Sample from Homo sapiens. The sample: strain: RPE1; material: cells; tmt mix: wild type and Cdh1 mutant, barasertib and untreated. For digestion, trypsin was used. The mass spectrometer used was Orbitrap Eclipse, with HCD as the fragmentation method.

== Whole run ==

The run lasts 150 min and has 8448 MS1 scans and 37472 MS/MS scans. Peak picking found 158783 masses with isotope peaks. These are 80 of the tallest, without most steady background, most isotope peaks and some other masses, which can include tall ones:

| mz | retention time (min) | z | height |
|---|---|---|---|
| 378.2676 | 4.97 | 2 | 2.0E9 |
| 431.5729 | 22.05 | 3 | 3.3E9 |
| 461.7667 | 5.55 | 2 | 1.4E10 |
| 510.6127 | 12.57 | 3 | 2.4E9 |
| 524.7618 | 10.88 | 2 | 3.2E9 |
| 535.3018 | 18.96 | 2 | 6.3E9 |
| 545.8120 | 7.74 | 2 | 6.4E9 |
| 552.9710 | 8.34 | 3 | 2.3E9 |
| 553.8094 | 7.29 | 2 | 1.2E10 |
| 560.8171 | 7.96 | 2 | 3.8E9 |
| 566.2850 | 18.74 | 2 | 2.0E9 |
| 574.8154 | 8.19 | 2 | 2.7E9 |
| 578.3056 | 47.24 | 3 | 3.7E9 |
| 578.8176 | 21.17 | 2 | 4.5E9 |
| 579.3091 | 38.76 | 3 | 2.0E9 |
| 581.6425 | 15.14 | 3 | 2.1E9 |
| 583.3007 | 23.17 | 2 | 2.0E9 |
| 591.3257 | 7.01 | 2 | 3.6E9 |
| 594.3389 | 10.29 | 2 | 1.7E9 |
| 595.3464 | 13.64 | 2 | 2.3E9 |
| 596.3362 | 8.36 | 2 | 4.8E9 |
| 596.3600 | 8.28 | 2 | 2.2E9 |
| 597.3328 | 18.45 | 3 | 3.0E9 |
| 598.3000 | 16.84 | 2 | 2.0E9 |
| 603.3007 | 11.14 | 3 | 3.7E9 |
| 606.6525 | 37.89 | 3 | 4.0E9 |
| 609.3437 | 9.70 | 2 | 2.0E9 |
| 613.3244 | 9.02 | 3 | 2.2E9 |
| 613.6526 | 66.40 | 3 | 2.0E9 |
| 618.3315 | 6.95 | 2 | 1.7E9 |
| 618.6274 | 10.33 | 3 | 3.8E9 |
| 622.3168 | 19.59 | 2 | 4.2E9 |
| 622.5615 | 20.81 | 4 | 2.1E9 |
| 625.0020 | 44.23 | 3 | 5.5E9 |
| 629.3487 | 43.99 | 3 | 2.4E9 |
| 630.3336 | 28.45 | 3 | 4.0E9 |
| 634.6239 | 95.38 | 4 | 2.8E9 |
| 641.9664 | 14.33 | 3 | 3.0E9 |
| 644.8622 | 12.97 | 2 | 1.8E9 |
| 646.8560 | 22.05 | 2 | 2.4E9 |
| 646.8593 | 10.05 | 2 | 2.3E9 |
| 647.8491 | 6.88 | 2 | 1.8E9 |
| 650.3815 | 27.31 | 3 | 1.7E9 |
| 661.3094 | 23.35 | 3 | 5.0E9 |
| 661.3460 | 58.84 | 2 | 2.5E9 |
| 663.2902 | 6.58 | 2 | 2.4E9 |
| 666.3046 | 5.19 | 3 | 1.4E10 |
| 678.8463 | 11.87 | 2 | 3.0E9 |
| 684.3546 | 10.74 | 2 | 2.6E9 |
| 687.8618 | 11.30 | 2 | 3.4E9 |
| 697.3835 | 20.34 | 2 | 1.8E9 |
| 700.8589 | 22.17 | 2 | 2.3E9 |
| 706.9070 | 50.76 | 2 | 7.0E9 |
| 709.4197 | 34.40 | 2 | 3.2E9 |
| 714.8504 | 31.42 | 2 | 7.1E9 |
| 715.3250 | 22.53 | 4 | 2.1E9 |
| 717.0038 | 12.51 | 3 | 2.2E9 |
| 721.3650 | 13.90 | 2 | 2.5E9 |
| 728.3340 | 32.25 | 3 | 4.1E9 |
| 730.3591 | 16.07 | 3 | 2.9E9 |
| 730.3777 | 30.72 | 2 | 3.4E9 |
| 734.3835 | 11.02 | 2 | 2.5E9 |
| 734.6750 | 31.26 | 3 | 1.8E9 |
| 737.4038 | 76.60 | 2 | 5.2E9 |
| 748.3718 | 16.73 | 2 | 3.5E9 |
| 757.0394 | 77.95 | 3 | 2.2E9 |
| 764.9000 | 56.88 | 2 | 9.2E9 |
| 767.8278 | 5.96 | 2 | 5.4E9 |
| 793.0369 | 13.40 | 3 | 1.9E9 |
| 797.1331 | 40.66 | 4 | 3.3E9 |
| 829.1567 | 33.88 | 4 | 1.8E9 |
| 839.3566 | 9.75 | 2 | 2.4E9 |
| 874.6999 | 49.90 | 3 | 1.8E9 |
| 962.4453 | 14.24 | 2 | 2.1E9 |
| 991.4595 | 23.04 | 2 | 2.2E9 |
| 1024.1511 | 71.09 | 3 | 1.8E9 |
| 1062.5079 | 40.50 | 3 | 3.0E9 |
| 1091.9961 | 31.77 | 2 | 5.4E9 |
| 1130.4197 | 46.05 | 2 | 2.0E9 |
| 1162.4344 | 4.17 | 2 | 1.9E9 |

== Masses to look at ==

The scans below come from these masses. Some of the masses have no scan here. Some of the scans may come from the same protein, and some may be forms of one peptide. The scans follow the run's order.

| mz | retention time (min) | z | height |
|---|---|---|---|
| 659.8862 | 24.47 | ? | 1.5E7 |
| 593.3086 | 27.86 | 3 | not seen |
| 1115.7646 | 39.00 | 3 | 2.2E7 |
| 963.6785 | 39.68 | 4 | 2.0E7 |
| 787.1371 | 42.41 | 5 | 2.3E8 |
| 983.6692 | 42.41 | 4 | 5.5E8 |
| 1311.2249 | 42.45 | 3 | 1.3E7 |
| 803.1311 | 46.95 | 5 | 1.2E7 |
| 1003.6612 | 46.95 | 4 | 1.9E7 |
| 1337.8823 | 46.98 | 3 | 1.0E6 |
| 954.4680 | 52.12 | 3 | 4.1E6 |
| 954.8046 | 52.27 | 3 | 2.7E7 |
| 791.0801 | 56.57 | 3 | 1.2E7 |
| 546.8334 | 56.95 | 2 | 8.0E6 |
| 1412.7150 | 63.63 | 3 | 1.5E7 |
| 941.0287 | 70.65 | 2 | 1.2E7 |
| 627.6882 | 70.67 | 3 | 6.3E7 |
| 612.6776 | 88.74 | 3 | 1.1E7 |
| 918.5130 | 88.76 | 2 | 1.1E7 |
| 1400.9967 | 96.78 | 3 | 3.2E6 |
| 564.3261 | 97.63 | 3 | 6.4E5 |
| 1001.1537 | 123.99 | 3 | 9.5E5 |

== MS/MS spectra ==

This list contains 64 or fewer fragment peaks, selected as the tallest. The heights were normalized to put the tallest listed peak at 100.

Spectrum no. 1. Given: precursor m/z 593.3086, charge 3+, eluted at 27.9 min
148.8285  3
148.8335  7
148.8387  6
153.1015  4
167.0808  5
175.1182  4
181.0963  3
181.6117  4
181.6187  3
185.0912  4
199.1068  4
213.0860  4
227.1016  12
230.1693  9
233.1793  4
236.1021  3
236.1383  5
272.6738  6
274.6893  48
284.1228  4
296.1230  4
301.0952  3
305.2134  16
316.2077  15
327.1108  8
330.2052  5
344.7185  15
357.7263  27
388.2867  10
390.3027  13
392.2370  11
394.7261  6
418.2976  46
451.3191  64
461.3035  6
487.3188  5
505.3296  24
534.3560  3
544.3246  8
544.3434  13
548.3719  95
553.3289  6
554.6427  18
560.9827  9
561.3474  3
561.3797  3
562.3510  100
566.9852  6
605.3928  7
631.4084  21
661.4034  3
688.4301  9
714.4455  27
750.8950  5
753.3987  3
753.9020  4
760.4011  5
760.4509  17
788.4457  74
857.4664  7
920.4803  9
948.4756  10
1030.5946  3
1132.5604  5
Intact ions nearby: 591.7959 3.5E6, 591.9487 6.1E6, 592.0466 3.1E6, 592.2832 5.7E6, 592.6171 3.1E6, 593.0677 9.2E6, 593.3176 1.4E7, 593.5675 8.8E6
Ions assigned: 451.3191: y1; 548.3719: y2; 274.6893: y2++; 418.2976: b1; 505.3296: b2; 562.3510: b3; 788.4457: b5; 948.4756: b6; 631.4084: y3-H3PO4; 316.2077: y3-H3PO4++; 487.3188: b2-H2O; 544.3434: b3-H2O; 1132.5604: b8-H3PO4; 390.3027: a1; 534.3560: a3; 760.4509: a5; 920.4803: a6; 199.1068: int(PE-CO); 227.1016: int(PE); 284.1228: int(GPE); 305.2134: tag ion
Candidate peptides:
#1 [+304.2071]-ISGPEC[+57.0215]TT[+79.9663]PK[+304.2071]	confident
Source protein: Transcription initiation factor TFIID subunit 3 (TAF3, Q5VWG9)

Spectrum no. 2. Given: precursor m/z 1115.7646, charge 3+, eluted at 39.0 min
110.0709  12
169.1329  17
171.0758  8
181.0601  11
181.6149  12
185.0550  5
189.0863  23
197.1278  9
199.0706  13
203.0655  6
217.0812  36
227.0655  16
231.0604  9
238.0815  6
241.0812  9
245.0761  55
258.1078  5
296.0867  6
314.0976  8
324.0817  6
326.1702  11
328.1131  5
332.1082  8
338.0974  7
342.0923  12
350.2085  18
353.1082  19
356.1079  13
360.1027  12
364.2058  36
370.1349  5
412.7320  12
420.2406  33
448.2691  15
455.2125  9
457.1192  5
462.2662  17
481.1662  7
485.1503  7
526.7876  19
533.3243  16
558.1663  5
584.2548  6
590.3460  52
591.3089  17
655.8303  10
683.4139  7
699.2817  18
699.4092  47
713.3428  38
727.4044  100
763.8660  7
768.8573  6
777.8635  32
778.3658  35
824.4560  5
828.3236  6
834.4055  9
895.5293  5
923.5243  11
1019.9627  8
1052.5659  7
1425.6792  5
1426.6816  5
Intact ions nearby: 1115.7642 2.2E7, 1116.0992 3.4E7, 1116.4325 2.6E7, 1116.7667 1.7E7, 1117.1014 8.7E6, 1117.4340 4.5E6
Ions assigned: 420.2406: b1; 533.3243: b2; 590.3460: b3; 727.4044: b4; 364.2058: b4++; 824.4560: b5; 412.7320: b5++; 923.5243: b6; 462.2662: b6++; 1052.5659: b7; 526.7876: b7++; 591.3089: b8++; 655.8303: b9++; 1425.6792: b10; 713.3428: b10++; 777.8635: b11++; 834.4055: b12++; 245.0761: y2-H2O; 332.1082: y3-H3PO4; 768.8573: b11-H2O++; 699.4092: a4; 895.5293: a6; 169.1329: int(PV-CO); 189.0863: int(ES-CO); 197.1278: int(PV); 199.0706: int(ES-H2O); 203.0655: int(DD-CO); 217.0812: int(ES); 231.0604: int(DD); 258.1078: int(QE); 326.1702: int(PVE); 342.0923: int(DED-H2O); 360.1027: int(DED); 455.2125: int(PVEE); 584.2548: int(PVEEE); 699.2817: int(PVEEED); 110.0709: immonium H; 778.3658: b11++ iso1; 1426.6816: b10 iso1
Candidate peptides:
#1 [+304.2071]-DLGHPVEEEDELESGDQEDEDDES[+79.9663]ED	tentative
#2 [+304.2071]-DLGHPVEEEDELES[+79.9663]GDQEDEDDESED	tentative
Source protein: General vesicular transport factor p115 (USO1, O60763)

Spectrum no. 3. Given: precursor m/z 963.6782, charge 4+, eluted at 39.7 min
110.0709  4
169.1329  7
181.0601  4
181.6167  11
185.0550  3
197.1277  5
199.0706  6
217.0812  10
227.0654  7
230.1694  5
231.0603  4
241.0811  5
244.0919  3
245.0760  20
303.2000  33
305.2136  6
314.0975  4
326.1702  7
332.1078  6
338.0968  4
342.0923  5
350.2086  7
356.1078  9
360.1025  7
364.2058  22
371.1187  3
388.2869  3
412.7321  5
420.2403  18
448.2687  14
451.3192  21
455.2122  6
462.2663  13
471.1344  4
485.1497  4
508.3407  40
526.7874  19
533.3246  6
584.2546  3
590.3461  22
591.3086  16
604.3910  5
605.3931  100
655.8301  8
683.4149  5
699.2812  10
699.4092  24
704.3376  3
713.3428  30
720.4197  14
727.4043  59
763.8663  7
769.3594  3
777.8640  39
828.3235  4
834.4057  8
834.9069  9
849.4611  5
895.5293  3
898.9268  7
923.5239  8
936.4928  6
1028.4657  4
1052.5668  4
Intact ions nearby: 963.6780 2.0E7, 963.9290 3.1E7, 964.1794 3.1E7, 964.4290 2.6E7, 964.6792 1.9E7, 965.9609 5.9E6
Ions assigned: 451.3192: y1; 508.3407: y2; 605.3931: y3; 303.2000: y3++; 720.4197: y4; 849.4611: y5; 936.4928: y6; 420.2403: b1; 533.3246: b2; 590.3461: b3; 727.4043: b4; 364.2058: b4++; 412.7321: b5++; 923.5239: b6; 462.2663: b6++; 1052.5668: b7; 526.7874: b7++; 591.3086: b8++; 655.8301: b9++; 713.3428: b10++; 777.8640: b11++; 834.4057: b12++; 898.9268: b13++; 1028.4657: b16++; 704.3376: b10-H2O++; 699.4092: a4; 895.5293: a6; 169.1329: int(PV-CO); 197.1277: int(PV); 199.0706: int(ES-H2O); 217.0812: int(ES); 227.0654: int(ED-H2O); 231.0603: int(DD); 244.0919: int(DQ); 245.0760: int(ED); 314.0975: int(DES-H2O); 326.1702: int(PVE); 332.1078: int(DES); 342.0923: int(DED-H2O); 360.1025: int(DED); 455.2122: int(PVEE); 584.2546: int(PVEEE); 699.2812: int(PVEEED); 110.0709: immonium H; 305.2136: tag ion; 834.9069: b12++ iso1
Candidate peptides:
#1 [+304.2071]-DLGHPVEEEDELESGDQEDEDDESEDPGK[+304.2071]	confident
Source protein: General vesicular transport factor p115 (USO1, O60763)

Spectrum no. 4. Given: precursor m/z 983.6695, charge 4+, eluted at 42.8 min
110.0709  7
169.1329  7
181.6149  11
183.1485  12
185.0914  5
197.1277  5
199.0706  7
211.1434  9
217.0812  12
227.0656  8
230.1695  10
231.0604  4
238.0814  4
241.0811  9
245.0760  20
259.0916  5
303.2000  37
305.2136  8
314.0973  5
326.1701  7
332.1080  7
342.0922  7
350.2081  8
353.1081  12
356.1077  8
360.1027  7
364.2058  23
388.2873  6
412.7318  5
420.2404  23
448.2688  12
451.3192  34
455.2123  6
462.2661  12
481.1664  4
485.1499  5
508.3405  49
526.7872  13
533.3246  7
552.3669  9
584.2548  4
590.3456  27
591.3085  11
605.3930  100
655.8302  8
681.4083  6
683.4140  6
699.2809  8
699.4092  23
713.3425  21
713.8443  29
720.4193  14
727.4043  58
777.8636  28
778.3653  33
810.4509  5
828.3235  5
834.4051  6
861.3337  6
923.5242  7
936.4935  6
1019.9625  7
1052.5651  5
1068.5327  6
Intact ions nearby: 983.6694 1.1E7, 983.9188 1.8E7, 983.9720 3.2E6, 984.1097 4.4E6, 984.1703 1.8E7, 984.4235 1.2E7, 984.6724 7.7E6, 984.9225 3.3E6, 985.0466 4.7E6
Relative to scan 3, the neutral mass is about 79.97 Da heavier. Recurring here: scan 3's b11++, b12++, y1, y2, y3, y3++, y4 and y6.
Ions assigned: 451.3192: y1; 508.3405: y2; 605.3930: y3; 303.2000: y3++; 720.4193: y4; 936.4935: y6; 420.2404: b1; 533.3246: b2; 590.3456: b3; 727.4043: b4; 364.2058: b4++; 412.7318: b5++; 923.5242: b6; 462.2661: b6++; 1052.5651: b7; 526.7872: b7++; 591.3085: b8++; 655.8302: b9++; 713.3425: b10++; 777.8636: b11++; 834.4051: b12++; 699.4092: a4; 169.1329: int(PV-CO); 197.1277: int(PV); 199.0706: int(ES-H2O); 217.0812: int(ES); 227.0656: int(ED-H2O); 231.0604: int(DD); 241.0811: int(EE-H2O); 245.0760: int(ED); 259.0916: int(EE); 314.0973: int(DES-H2O); 326.1701: int(PVE); 332.1080: int(DES); 342.0922: int(DED-H2O); 360.1027: int(DED); 455.2123: int(PVEE); 584.2548: int(PVEEE); 699.2809: int(PVEEED); 110.0709: immonium H; 305.2136: tag ion; 713.8443: b10++ iso1; 778.3653: b11++ iso1
Candidate peptides:
#1 [+304.2071]-DLGHPVEEEDELES[+79.9663]GDQEDEDDESEDPGK[+304.2071]	fairly confident
Source protein: General vesicular transport factor p115 (USO1, O60763)

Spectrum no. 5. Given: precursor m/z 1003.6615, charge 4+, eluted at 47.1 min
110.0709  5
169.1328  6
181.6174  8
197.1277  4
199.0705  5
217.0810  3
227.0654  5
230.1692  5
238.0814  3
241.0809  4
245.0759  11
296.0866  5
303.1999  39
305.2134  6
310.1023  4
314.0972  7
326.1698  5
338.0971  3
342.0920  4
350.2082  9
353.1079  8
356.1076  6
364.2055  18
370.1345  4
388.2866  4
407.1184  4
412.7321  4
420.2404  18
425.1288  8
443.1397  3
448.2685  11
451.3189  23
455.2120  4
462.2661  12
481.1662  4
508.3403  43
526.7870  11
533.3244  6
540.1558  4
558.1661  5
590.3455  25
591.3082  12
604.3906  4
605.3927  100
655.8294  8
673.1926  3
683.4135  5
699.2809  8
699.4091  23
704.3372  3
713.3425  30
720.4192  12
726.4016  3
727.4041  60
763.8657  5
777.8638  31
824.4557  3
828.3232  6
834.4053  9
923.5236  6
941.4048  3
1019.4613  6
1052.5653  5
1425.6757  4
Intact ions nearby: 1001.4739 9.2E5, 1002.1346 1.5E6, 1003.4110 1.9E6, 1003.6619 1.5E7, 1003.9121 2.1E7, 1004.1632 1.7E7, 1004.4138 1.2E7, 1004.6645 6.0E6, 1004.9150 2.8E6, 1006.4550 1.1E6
Against scan 4, this peptide measures about 79.97 Da heavier. Recurring here: that scan's b10++, b11++, b12++, y1, y2, y3, y3++ and y4.
Ions assigned: 451.3189: y1; 508.3403: y2; 605.3927: y3; 303.1999: y3++; 720.4192: y4; 420.2404: b1; 533.3244: b2; 590.3455: b3; 727.4041: b4; 364.2055: b4++; 824.4557: b5; 412.7321: b5++; 923.5236: b6; 462.2661: b6++; 1052.5653: b7; 526.7870: b7++; 591.3082: b8++; 655.8294: b9++; 1425.6757: b10; 713.3425: b10++; 777.8638: b11++; 834.4053: b12++; 704.3372: b10-H2O++; 1019.4613: b16-H3PO4++; 699.4091: a4; 169.1328: int(PV-CO); 197.1277: int(PV); 217.0810: int(ED-CO); 227.0654: int(ED-H2O); 245.0759: int(ED); 326.1698: int(PVE); 455.2120: int(PVEE); 699.2809: int(PVEEED); 110.0709: immonium H; 305.2134: tag ion
Candidate peptides:
#1 [+304.2071]-DLGHPVEEEDELES[+79.9663]GDQEDEDDES[+79.9663]EDPGK[+304.2071]	confident
Source protein: General vesicular transport factor p115 (USO1, O60763)

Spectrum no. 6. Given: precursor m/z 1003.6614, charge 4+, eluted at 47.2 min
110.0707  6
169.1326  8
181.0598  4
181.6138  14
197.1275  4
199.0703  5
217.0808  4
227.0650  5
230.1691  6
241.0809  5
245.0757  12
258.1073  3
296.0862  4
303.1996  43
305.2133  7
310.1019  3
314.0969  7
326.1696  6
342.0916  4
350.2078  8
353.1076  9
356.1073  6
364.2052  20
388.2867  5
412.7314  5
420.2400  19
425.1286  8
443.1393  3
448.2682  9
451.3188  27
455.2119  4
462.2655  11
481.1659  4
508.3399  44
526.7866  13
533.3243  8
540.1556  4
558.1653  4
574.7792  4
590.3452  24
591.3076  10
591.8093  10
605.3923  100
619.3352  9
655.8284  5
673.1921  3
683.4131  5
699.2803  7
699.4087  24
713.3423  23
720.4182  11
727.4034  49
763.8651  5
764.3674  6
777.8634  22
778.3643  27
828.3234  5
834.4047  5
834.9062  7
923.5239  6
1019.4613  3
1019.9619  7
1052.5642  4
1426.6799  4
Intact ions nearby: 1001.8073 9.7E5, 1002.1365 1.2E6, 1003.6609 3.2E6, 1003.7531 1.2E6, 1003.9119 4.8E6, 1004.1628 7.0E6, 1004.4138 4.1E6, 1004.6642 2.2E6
The same precursor as scan 5 and at about the same time. Recurring here: scan 5's b10++, b11++, b12++, y1, y2, y3, y3++ and y4.
Ions assigned: 451.3188: y1; 508.3399: y2; 605.3923: y3; 303.1996: y3++; 720.4182: y4; 420.2400: b1; 533.3243: b2; 590.3452: b3; 727.4034: b4; 364.2052: b4++; 412.7314: b5++; 923.5239: b6; 462.2655: b6++; 1052.5642: b7; 526.7866: b7++; 591.3076: b8++; 655.8284: b9++; 713.3423: b10++; 777.8634: b11++; 834.4047: b12++; 1019.4613: b16-H3PO4++; 699.4087: a4; 169.1326: int(PV-CO); 197.1275: int(PV); 217.0808: int(ED-CO); 227.0650: int(ED-H2O); 245.0757: int(ED); 258.1073: int(QE); 326.1696: int(PVE); 455.2119: int(PVEE); 699.2803: int(PVEEED); 110.0707: immonium H; 305.2133: tag ion; 591.8093: b8++ iso1; 778.3643: b11++ iso1; 834.9062: b12++ iso1; 1019.9619: b16-H3PO4++ iso1
Candidate peptides:
#1 [+304.2071]-DLGHPVEEEDELES[+79.9663]GDQEDEDDES[+79.9663]EDPGK[+304.2071]	confident
Source protein: General vesicular transport factor p115 (USO1, O60763)

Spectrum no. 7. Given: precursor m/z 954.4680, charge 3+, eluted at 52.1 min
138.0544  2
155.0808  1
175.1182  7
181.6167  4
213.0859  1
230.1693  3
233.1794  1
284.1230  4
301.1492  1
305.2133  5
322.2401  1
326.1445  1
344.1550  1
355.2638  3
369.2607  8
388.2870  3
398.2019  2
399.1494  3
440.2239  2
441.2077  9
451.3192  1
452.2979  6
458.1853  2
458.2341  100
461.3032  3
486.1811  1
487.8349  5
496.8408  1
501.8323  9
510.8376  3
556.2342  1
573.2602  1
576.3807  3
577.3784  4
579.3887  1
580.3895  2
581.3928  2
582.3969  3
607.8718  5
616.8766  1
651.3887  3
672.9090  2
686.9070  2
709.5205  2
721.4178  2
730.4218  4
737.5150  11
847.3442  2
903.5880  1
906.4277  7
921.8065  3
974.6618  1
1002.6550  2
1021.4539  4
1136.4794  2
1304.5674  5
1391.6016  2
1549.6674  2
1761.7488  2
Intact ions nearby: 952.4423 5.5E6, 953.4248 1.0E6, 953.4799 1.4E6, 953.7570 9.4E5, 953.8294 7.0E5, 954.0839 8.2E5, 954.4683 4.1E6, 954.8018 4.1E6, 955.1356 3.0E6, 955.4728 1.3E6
Ions assigned: 175.1182: y1; 458.2341: y4; 573.2602: y5; 906.4277: y8; 1021.4539: y9; 1136.4794: y10; 1304.5674: y12; 1391.6016: y13; 1549.6674: y15; 1761.7488: y17; 737.5150: b1; 369.2607: b1++; 344.1550: y3-NH3; 440.2239: y4-H2O; 441.2077: y4-NH3; 556.2342: y5-NH3; 903.5880: b3-H3PO4; 452.2979: b3-H3PO4++; 1002.6550: b4-H3PO4; 501.8323: b4-H3PO4++; 607.8718: b6-H3PO4++; 651.3887: b7-H3PO4++; 686.9070: b8-H3PO4++; 730.4218: b9-H3PO4++; 709.5205: a1; 921.8065: precursor-H3PO4+++; 155.0808: int(PG); 213.0859: int(PD); 284.1230: int(PAD); 399.1494: int(PADD); 458.1853: int(PDSAS); 486.1811: int(PADDS); 305.2133: tag ion
Candidate peptides:
#1 [+304.2071]-K[+304.2071]PS[+79.9663]VPDSASPADDSFVDPGER	confident
Source protein: SH2/SH3 adapter protein NCK1 (NCK1, P16333)

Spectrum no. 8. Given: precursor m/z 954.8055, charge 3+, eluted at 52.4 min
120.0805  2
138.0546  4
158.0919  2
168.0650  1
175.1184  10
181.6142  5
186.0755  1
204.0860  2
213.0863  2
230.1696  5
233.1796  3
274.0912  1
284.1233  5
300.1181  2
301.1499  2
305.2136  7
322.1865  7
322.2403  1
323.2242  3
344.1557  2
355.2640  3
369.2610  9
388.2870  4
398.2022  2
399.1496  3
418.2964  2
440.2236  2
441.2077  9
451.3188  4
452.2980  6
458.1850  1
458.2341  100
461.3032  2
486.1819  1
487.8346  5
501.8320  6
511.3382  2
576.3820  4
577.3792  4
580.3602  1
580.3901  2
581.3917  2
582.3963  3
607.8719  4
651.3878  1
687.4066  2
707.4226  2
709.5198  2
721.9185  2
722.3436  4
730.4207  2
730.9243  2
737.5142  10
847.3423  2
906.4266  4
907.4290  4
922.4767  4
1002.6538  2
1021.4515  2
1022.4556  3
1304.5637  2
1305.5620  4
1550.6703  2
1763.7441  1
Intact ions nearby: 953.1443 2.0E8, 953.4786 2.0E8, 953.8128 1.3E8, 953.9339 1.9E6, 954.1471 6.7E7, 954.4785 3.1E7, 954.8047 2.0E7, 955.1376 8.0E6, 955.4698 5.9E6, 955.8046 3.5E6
Ions assigned: 175.1184: y1; 458.2341: y4; 906.4266: y8; 1021.4515: y9; 1304.5637: y12; 737.5142: b1; 369.2610: b1++; 158.0919: y1-NH3; 344.1557: y3-NH3; 440.2236: y4-H2O; 441.2077: y4-NH3; 452.2980: b3-H3PO4++; 1002.6538: b4-H3PO4; 501.8320: b4-H3PO4++; 607.8719: b6-H3PO4++; 651.3878: b7-H3PO4++; 730.4207: b9-H3PO4++; 709.5198: a1; 213.0863: int(PD); 284.1233: int(PAD); 300.1181: int(PDS); 399.1496: int(PADD); 458.1850: int(PDSAS); 486.1819: int(PADDS); 120.0805: immonium F; 305.2136: tag ion; 730.9243: b9-H3PO4++ iso1; 907.4290: y8 iso1; 1022.4556: y9 iso1; 1305.5620: y12 iso1
Candidate peptides:
#1 [+304.2071]-K[+304.2071]PS[+79.9663]VPDSASPADDSFVDPGER as its M+1 isotope	fairly confident
Source protein: SH2/SH3 adapter protein NCK1 (NCK1, P16333)

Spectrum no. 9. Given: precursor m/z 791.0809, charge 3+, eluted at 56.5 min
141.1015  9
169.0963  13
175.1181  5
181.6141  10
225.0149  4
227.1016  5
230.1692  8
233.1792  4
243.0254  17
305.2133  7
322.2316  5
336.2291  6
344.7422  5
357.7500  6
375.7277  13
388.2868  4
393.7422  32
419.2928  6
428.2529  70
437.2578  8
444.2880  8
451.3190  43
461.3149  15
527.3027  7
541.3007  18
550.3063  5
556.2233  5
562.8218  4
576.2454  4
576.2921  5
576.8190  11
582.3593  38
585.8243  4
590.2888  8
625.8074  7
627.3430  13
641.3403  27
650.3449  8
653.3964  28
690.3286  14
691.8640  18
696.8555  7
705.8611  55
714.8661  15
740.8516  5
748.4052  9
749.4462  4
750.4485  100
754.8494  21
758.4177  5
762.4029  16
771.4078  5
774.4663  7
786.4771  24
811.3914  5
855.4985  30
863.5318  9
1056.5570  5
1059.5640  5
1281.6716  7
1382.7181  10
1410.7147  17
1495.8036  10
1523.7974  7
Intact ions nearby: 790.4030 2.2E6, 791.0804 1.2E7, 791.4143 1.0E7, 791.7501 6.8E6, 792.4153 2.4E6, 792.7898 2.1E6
Ions assigned: 451.3190: y1; 582.3593: y2; 653.3964: y3; 750.4485: y4; 375.7277: y4++; 863.5318: y5; 461.3149: b1; 336.2291: b3++; 786.4771: b4; 393.7422: b4++; 590.2888: b7++; 625.8074: b8++; 690.3286: b9++; 754.8494: b10++; 811.3914: b11++; 855.4985: b5-H3PO4; 428.2529: b5-H3PO4++; 541.3007: b7-H3PO4++; 576.8190: b8-H3PO4++; 1281.6716: b9-H3PO4; 641.3403: b9-H3PO4++; 1410.7147: b10-H3PO4; 705.8611: b10-H3PO4++; 1523.7974: b11-H3PO4; 762.4029: b11-H3PO4++; 758.4177: precursor-H3PO4+++; 141.1015: int(PA-CO); 169.0963: int(PA); 227.1016: int(PE); 556.2233: int(PEAEE); 305.2133: tag ion
Candidate peptides:
#1 [+304.2071]-RPLDS[+79.9663]PEAEELPAMK[+304.2071]	confident
Source protein: Transcription initiation factor TFIID subunit 3 (TAF3, Q5VWG9)

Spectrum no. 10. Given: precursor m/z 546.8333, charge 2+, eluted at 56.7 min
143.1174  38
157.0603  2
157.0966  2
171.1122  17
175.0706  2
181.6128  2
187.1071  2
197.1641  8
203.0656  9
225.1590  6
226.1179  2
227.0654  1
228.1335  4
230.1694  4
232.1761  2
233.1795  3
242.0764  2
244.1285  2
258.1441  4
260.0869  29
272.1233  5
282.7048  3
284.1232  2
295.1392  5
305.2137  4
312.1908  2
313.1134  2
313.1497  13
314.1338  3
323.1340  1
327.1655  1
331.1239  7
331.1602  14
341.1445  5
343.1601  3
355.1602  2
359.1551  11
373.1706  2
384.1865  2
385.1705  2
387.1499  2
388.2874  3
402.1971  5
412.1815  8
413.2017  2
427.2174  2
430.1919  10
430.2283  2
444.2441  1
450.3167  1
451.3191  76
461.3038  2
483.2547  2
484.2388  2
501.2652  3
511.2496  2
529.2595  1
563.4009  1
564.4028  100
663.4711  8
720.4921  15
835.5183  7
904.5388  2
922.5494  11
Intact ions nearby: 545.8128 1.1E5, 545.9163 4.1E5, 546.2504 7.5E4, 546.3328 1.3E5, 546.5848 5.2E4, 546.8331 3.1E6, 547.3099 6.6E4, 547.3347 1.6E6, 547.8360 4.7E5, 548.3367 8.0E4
Ions assigned: -
Candidate peptides: no reliable match

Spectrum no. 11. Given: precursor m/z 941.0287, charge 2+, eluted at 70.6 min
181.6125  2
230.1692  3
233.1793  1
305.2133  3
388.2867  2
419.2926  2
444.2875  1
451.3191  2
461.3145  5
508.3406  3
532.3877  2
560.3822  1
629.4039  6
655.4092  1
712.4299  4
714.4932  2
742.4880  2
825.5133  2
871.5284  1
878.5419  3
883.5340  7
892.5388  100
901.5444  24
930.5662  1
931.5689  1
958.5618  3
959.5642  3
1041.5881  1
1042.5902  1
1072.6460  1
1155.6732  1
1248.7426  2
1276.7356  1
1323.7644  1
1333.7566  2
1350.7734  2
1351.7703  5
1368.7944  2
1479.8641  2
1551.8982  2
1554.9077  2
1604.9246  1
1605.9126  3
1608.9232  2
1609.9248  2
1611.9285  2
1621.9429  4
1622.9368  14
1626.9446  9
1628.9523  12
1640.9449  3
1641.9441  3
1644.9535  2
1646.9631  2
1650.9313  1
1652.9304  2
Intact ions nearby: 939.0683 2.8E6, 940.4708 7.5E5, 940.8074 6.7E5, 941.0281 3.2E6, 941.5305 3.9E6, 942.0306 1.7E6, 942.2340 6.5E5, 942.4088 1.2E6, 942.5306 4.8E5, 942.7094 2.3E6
Ions assigned: 451.3191: y1; 508.3406: y2; 655.4092: y3; 712.4299: y4; 825.5133: y5; 1041.5881: y7; 461.3145: b1; 560.3822: b2; 629.4039: b3-H3PO4; 742.4880: b4-H3PO4; 958.5618: b6-H3PO4; 532.3877: a2; 305.2133: tag ion; 1042.5902: y7 iso1
Candidate peptides:
#1 [+304.2071]-RVS[+79.9663]LSEIGFGK[+304.2071]	fairly confident
Source protein: Cyclin-dependent kinase 16 (CDK16, Q00536)

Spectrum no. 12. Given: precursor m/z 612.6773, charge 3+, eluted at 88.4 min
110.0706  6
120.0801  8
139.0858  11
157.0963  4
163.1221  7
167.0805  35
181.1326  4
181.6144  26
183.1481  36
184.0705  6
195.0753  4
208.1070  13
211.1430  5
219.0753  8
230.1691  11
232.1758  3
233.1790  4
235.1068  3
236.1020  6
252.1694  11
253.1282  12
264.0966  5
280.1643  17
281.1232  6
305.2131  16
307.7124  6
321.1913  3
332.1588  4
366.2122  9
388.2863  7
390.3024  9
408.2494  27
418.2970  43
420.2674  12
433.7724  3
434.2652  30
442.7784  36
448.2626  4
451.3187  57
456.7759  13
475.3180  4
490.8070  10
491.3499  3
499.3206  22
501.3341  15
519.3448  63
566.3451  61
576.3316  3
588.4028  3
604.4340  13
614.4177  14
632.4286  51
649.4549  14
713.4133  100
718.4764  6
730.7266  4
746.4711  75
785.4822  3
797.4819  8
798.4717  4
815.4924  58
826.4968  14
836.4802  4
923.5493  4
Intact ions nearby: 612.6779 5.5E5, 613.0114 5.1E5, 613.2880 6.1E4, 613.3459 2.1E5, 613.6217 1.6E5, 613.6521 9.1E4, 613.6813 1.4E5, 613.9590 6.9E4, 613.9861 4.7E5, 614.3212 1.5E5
Ions assigned: 451.3187: y1; 566.3451: y2; 713.4133: y3; 826.4968: y4; 923.5493: y5; 418.2970: b1; 519.3448: b2; 632.4286: b3; 746.4711: b4; 501.3341: b2-H2O; 614.4177: b3-H2O; 815.4924: b5-H3PO4; 390.3024: a1; 491.3499: a2; 604.4340: a3; 718.4764: a4; 183.1481: int(PI-CO); 211.1430: int(PI); 120.0801: immonium F; 305.2131: tag ion
Candidate peptides:
#1 [+304.2071]-LTLNS[+79.9663]PIFDK[+304.2071]	confident
Source protein: Cyclin-dependent kinase 16 (CDK16, Q00536)

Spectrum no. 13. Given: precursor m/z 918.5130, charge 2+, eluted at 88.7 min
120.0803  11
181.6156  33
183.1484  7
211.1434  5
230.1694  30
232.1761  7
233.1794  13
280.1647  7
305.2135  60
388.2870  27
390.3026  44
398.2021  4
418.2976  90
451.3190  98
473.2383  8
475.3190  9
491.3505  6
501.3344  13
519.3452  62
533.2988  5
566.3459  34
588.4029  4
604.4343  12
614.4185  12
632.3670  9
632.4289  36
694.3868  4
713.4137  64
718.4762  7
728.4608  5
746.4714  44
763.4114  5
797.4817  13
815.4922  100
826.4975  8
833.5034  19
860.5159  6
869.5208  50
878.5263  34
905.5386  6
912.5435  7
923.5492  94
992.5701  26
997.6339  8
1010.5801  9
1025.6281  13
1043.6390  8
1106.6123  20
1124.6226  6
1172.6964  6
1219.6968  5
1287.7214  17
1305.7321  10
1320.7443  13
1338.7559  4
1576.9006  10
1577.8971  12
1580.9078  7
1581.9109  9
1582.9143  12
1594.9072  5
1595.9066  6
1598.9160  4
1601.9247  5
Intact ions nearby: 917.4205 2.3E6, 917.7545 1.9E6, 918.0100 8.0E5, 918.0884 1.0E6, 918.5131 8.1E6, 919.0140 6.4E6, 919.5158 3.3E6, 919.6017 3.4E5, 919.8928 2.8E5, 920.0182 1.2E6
Same neutral mass as scan 12, in a different charge state and at about the same time. Shared peaks include that scan's b2, b3, b4, y1, y2, y3, y4 and y5.
Ions assigned: 451.3190: y1; 566.3459: y2; 713.4137: y3; 826.4975: y4; 923.5492: y5; 418.2976: b1; 519.3452: b2; 632.4289: b3; 746.4714: b4; 905.5386: y5-H2O; 992.5701: y6-H3PO4; 1106.6123: y7-H3PO4; 1219.6968: y8-H3PO4; 1320.7443: y9-H3PO4; 501.3344: b2-H2O; 614.4185: b3-H2O; 728.4608: b4-H2O; 815.4922: b5-H3PO4; 912.5435: b6-H3PO4; 1025.6281: b7-H3PO4; 1172.6964: b8-H3PO4; 1287.7214: b9-H3PO4; 390.3026: a1; 491.3505: a2; 604.4343: a3; 718.4762: a4; 869.5208: precursor-H3PO4++; 183.1484: int(PI-CO); 211.1434: int(PI); 473.2383: int(PIFD); 120.0803: immonium F; 305.2135: tag ion
Candidate peptides:
#1 [+304.2071]-LTLNS[+79.9663]PIFDK[+304.2071]	confident
Source protein: Cyclin-dependent kinase 16 (CDK16, Q00536)

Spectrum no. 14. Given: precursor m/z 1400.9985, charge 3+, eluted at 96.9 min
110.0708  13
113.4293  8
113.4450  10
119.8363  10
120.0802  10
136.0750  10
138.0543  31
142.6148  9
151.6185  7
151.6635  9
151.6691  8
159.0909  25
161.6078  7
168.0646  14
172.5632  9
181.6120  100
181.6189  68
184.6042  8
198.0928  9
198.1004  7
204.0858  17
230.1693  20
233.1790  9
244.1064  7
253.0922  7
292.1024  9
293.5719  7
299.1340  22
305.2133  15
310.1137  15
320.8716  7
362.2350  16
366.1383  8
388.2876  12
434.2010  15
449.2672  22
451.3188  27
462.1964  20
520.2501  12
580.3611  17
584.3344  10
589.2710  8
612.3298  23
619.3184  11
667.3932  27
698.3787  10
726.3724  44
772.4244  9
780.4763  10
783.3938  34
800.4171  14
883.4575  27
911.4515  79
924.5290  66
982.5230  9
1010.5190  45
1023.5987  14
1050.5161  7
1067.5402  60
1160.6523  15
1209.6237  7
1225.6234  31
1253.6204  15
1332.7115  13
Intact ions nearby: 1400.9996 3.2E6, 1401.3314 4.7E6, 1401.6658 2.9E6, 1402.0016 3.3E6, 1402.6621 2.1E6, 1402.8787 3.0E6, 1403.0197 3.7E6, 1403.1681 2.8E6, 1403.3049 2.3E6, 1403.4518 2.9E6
Ions assigned: 451.3188: y1; 580.3611: y2; 667.3932: y3; 780.4763: y4; 924.5290: y6; 1023.5987: y7; 1160.6523: y8; 1332.7115: y10; 362.2350: b1; 449.2672: b2; 612.3298: b3; 726.3724: b4; 783.3938: b5; 911.4515: b6; 1010.5190: b7; 1067.5402: b8; 1253.6204: b9; 1050.5161: b8-NH3; 584.3344: a3; 698.3787: a4; 883.4575: a6; 982.5230: a7; 1225.6234: a9; 244.1064: int(GW); 253.0922: int(DH); 299.1340: int(PSN); 310.1137: int(GDH); 462.1964: int(PSNY); 520.2501: int(PLGDH); 619.3184: int(PLGDHV); 110.0708: immonium H; 120.0802: immonium F; 136.0750: immonium Y; 159.0909: immonium W; 305.2133: tag ion
Candidate peptides:
#1 [+304.2071]-GSYNGQVGWFPSNYVTEEGDS[+79.9663]PLGDHVGSLSEK[+304.2071]	tentative
#2 [+304.2071]-GSYNGQVGWFPS[+79.9663]NYVTEEGDSPLGDHVGSLSEK[+304.2071]	doubtful
#3 [+304.2071]-GSYNGQVGWFPSNYVT[+79.9663]EEGDSPLGDHVGSLSEK[+304.2071]	doubtful
#4 [+304.2071]-GSYNGQVGWFPSNY[+79.9663]VTEEGDSPLGDHVGSLSEK[+304.2071]	doubtful
Source protein: SH2/SH3 adapter protein NCK1 (NCK1, P16333)

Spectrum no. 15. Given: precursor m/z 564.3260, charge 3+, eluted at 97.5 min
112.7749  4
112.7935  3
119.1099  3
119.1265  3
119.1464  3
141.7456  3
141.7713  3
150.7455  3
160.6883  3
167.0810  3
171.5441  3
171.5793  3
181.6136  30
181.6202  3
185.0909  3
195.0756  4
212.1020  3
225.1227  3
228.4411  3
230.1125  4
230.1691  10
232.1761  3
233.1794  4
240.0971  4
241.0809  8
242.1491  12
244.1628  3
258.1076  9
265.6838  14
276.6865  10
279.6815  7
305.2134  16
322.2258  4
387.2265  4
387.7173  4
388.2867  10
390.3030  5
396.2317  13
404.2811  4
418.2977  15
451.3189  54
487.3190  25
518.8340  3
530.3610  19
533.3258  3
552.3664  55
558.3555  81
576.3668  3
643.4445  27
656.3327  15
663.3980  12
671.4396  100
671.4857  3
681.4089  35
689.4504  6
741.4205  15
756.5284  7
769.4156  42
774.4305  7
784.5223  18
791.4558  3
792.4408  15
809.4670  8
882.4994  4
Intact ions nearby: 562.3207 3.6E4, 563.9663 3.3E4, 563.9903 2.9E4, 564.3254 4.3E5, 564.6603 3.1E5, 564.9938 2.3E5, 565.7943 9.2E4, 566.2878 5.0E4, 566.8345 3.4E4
Ions assigned: 451.3189: y1; 552.3664: y2; 276.6865: y2++; 681.4089: y3; 809.4670: y4; 418.2977: b1; 656.3327: b3; 769.4156: b4; 882.4994: b5; 663.3980: y3-H2O; 791.4558: y4-H2O; 792.4408: y4-NH3; 396.2317: y4-H2O++; 487.3190: b2-H3PO4; 558.3555: b3-H3PO4; 671.4396: b4-H3PO4; 784.5223: b5-H3PO4; 390.3030: a1; 741.4205: a4; 230.1125: int(QE-CO); 240.0971: int(QE-H2O); 242.1491: int(LQ); 258.1076: int(QE); 305.2134: tag ion
Candidate peptides:
#1 [+304.2071]-LS[+79.9663]ALLQETK[+304.2071]	confident
Source protein: General vesicular transport factor p115 (USO1, O60763)

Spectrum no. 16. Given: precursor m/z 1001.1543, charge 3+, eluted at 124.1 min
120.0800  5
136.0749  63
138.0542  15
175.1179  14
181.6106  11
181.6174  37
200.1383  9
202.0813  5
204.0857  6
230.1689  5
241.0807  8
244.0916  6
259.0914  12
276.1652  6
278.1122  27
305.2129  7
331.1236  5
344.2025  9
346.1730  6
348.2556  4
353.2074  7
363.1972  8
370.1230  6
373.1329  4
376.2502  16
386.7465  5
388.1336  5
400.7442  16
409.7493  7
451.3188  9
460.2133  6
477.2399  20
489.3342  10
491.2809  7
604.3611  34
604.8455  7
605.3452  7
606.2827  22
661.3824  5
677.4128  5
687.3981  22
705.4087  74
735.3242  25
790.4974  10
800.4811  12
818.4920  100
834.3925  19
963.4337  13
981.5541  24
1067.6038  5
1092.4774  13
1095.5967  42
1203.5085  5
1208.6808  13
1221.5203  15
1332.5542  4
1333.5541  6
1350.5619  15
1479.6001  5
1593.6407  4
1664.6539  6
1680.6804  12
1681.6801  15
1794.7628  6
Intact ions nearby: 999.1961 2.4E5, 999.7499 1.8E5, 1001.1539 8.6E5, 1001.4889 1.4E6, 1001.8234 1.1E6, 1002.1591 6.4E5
Ions assigned: 175.1179: y1; 276.1652: y2; 363.1972: y3; 477.2399: y4; 606.2827: y5; 735.3242: y6; 834.3925: y7; 963.4337: y8; 1092.4774: y9; 1221.5203: y10; 1350.5619: y11; 1479.6001: y12; 1593.6407: y13; 1680.6804: y14; 376.2502: b1; 489.3342: b2; 604.3611: b3; 705.4087: b4; 818.4920: b5; 981.5541: b6; 1095.5967: b7; 1208.6808: b8; 346.1730: y3-NH3; 460.2133: y4-NH3; 1203.5085: y10-H2O; 1332.5542: y11-H2O; 687.3981: b4-H2O; 800.4811: b5-H2O; 348.2556: a1; 677.4128: a4; 790.4974: a5; 1067.6038: a7; 202.0813: int(SN); 241.0807: int(EE-H2O); 244.0916: int(NE); 259.0914: int(EE); 278.1122: int(YN); 331.1236: int(SNE); 370.1230: int(EEE-H2O); 373.1329: int(NEE); 388.1336: int(EEE); 136.0749: immonium Y; 305.2129: tag ion; 1333.5541: y11-H2O iso1; 1681.6801: y14 iso1
Candidate peptides:
#1 [+304.2071]-ALDTLYNIISNEEEEEVEENSTR	confident
Source protein: General vesicular transport factor p115 (USO1, O60763)

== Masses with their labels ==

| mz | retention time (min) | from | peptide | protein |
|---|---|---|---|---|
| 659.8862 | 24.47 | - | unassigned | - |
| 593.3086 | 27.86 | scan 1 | [+304.2071]-ISGPEC[+57.0215]TT[+79.9663]PK[+304.2071] | TAF3 |
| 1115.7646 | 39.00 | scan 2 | [+304.2071]-DLGHPVEEEDELESGDQEDEDDES[+79.9663]ED (site uncertain) | USO1 |
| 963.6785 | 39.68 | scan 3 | [+304.2071]-DLGHPVEEEDELESGDQEDEDDESEDPGK[+304.2071] | USO1 |
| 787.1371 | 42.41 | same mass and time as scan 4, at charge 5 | [+304.2071]-DLGHPVEEEDELES[+79.9663]GDQEDEDDESEDPGK[+304.2071] | USO1 |
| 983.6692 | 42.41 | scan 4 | [+304.2071]-DLGHPVEEEDELES[+79.9663]GDQEDEDDESEDPGK[+304.2071] | USO1 |
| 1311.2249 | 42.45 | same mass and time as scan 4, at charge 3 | [+304.2071]-DLGHPVEEEDELES[+79.9663]GDQEDEDDESEDPGK[+304.2071] | USO1 |
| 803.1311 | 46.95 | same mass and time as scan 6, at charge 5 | [+304.2071]-DLGHPVEEEDELES[+79.9663]GDQEDEDDES[+79.9663]EDPGK[+304.2071] | USO1 |
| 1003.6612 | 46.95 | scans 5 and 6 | [+304.2071]-DLGHPVEEEDELES[+79.9663]GDQEDEDDES[+79.9663]EDPGK[+304.2071] | USO1 |
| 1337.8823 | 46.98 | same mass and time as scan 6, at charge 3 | [+304.2071]-DLGHPVEEEDELES[+79.9663]GDQEDEDDES[+79.9663]EDPGK[+304.2071] | USO1 |
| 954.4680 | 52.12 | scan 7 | [+304.2071]-K[+304.2071]PS[+79.9663]VPDSASPADDSFVDPGER | NCK1 |
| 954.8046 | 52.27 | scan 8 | [+304.2071]-K[+304.2071]PS[+79.9663]VPDSASPADDSFVDPGER as its M+1 isotope | NCK1 |
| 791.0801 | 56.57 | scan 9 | [+304.2071]-RPLDS[+79.9663]PEAEELPAMK[+304.2071] | TAF3 |
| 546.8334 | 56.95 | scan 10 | unassigned | - |
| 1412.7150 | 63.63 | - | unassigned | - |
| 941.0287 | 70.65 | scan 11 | [+304.2071]-RVS[+79.9663]LSEIGFGK[+304.2071] | CDK16 |
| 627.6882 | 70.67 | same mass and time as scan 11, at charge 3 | [+304.2071]-RVS[+79.9663]LSEIGFGK[+304.2071] | CDK16 |
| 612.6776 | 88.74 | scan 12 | [+304.2071]-LTLNS[+79.9663]PIFDK[+304.2071] | CDK16 |
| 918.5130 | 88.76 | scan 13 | [+304.2071]-LTLNS[+79.9663]PIFDK[+304.2071] | CDK16 |
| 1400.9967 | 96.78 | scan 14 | [+304.2071]-GSYNGQVGWFPSNYVTEEGDS[+79.9663]PLGDHVGSLSEK[+304.2071] (site uncertain) | NCK1 |
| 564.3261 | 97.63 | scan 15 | [+304.2071]-LS[+79.9663]ALLQETK[+304.2071] | USO1 |
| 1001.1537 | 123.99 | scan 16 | [+304.2071]-ALDTLYNIISNEEEEEVEENSTR | USO1 |

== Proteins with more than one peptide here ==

- Scans 1 and 9: 2 peptides of Transcription initiation factor TFIID subunit 3 (TAF3, Q5VWG9). These scans cover residues 179-193 and 426-435 of its 929 residues.
- Scans 2, 3, 4, 5, 6, 15 and 16: 4 peptides of General vesicular transport factor p115 (USO1, O60763). These scans cover residues 82-104, 850-858 and 929-957 of its 962 residues.
- Scans 7, 8 and 14: 2 peptides of SH2/SH3 adapter protein NCK1 (NCK1, P16333). These scans cover residues 83-103 and 146-178 of its 377 residues.
- Scans 11, 12 and 13: 2 peptides of Cyclin-dependent kinase 16 (CDK16, Q00536). These scans cover residues 134-143 and 151-161 of its 496 residues.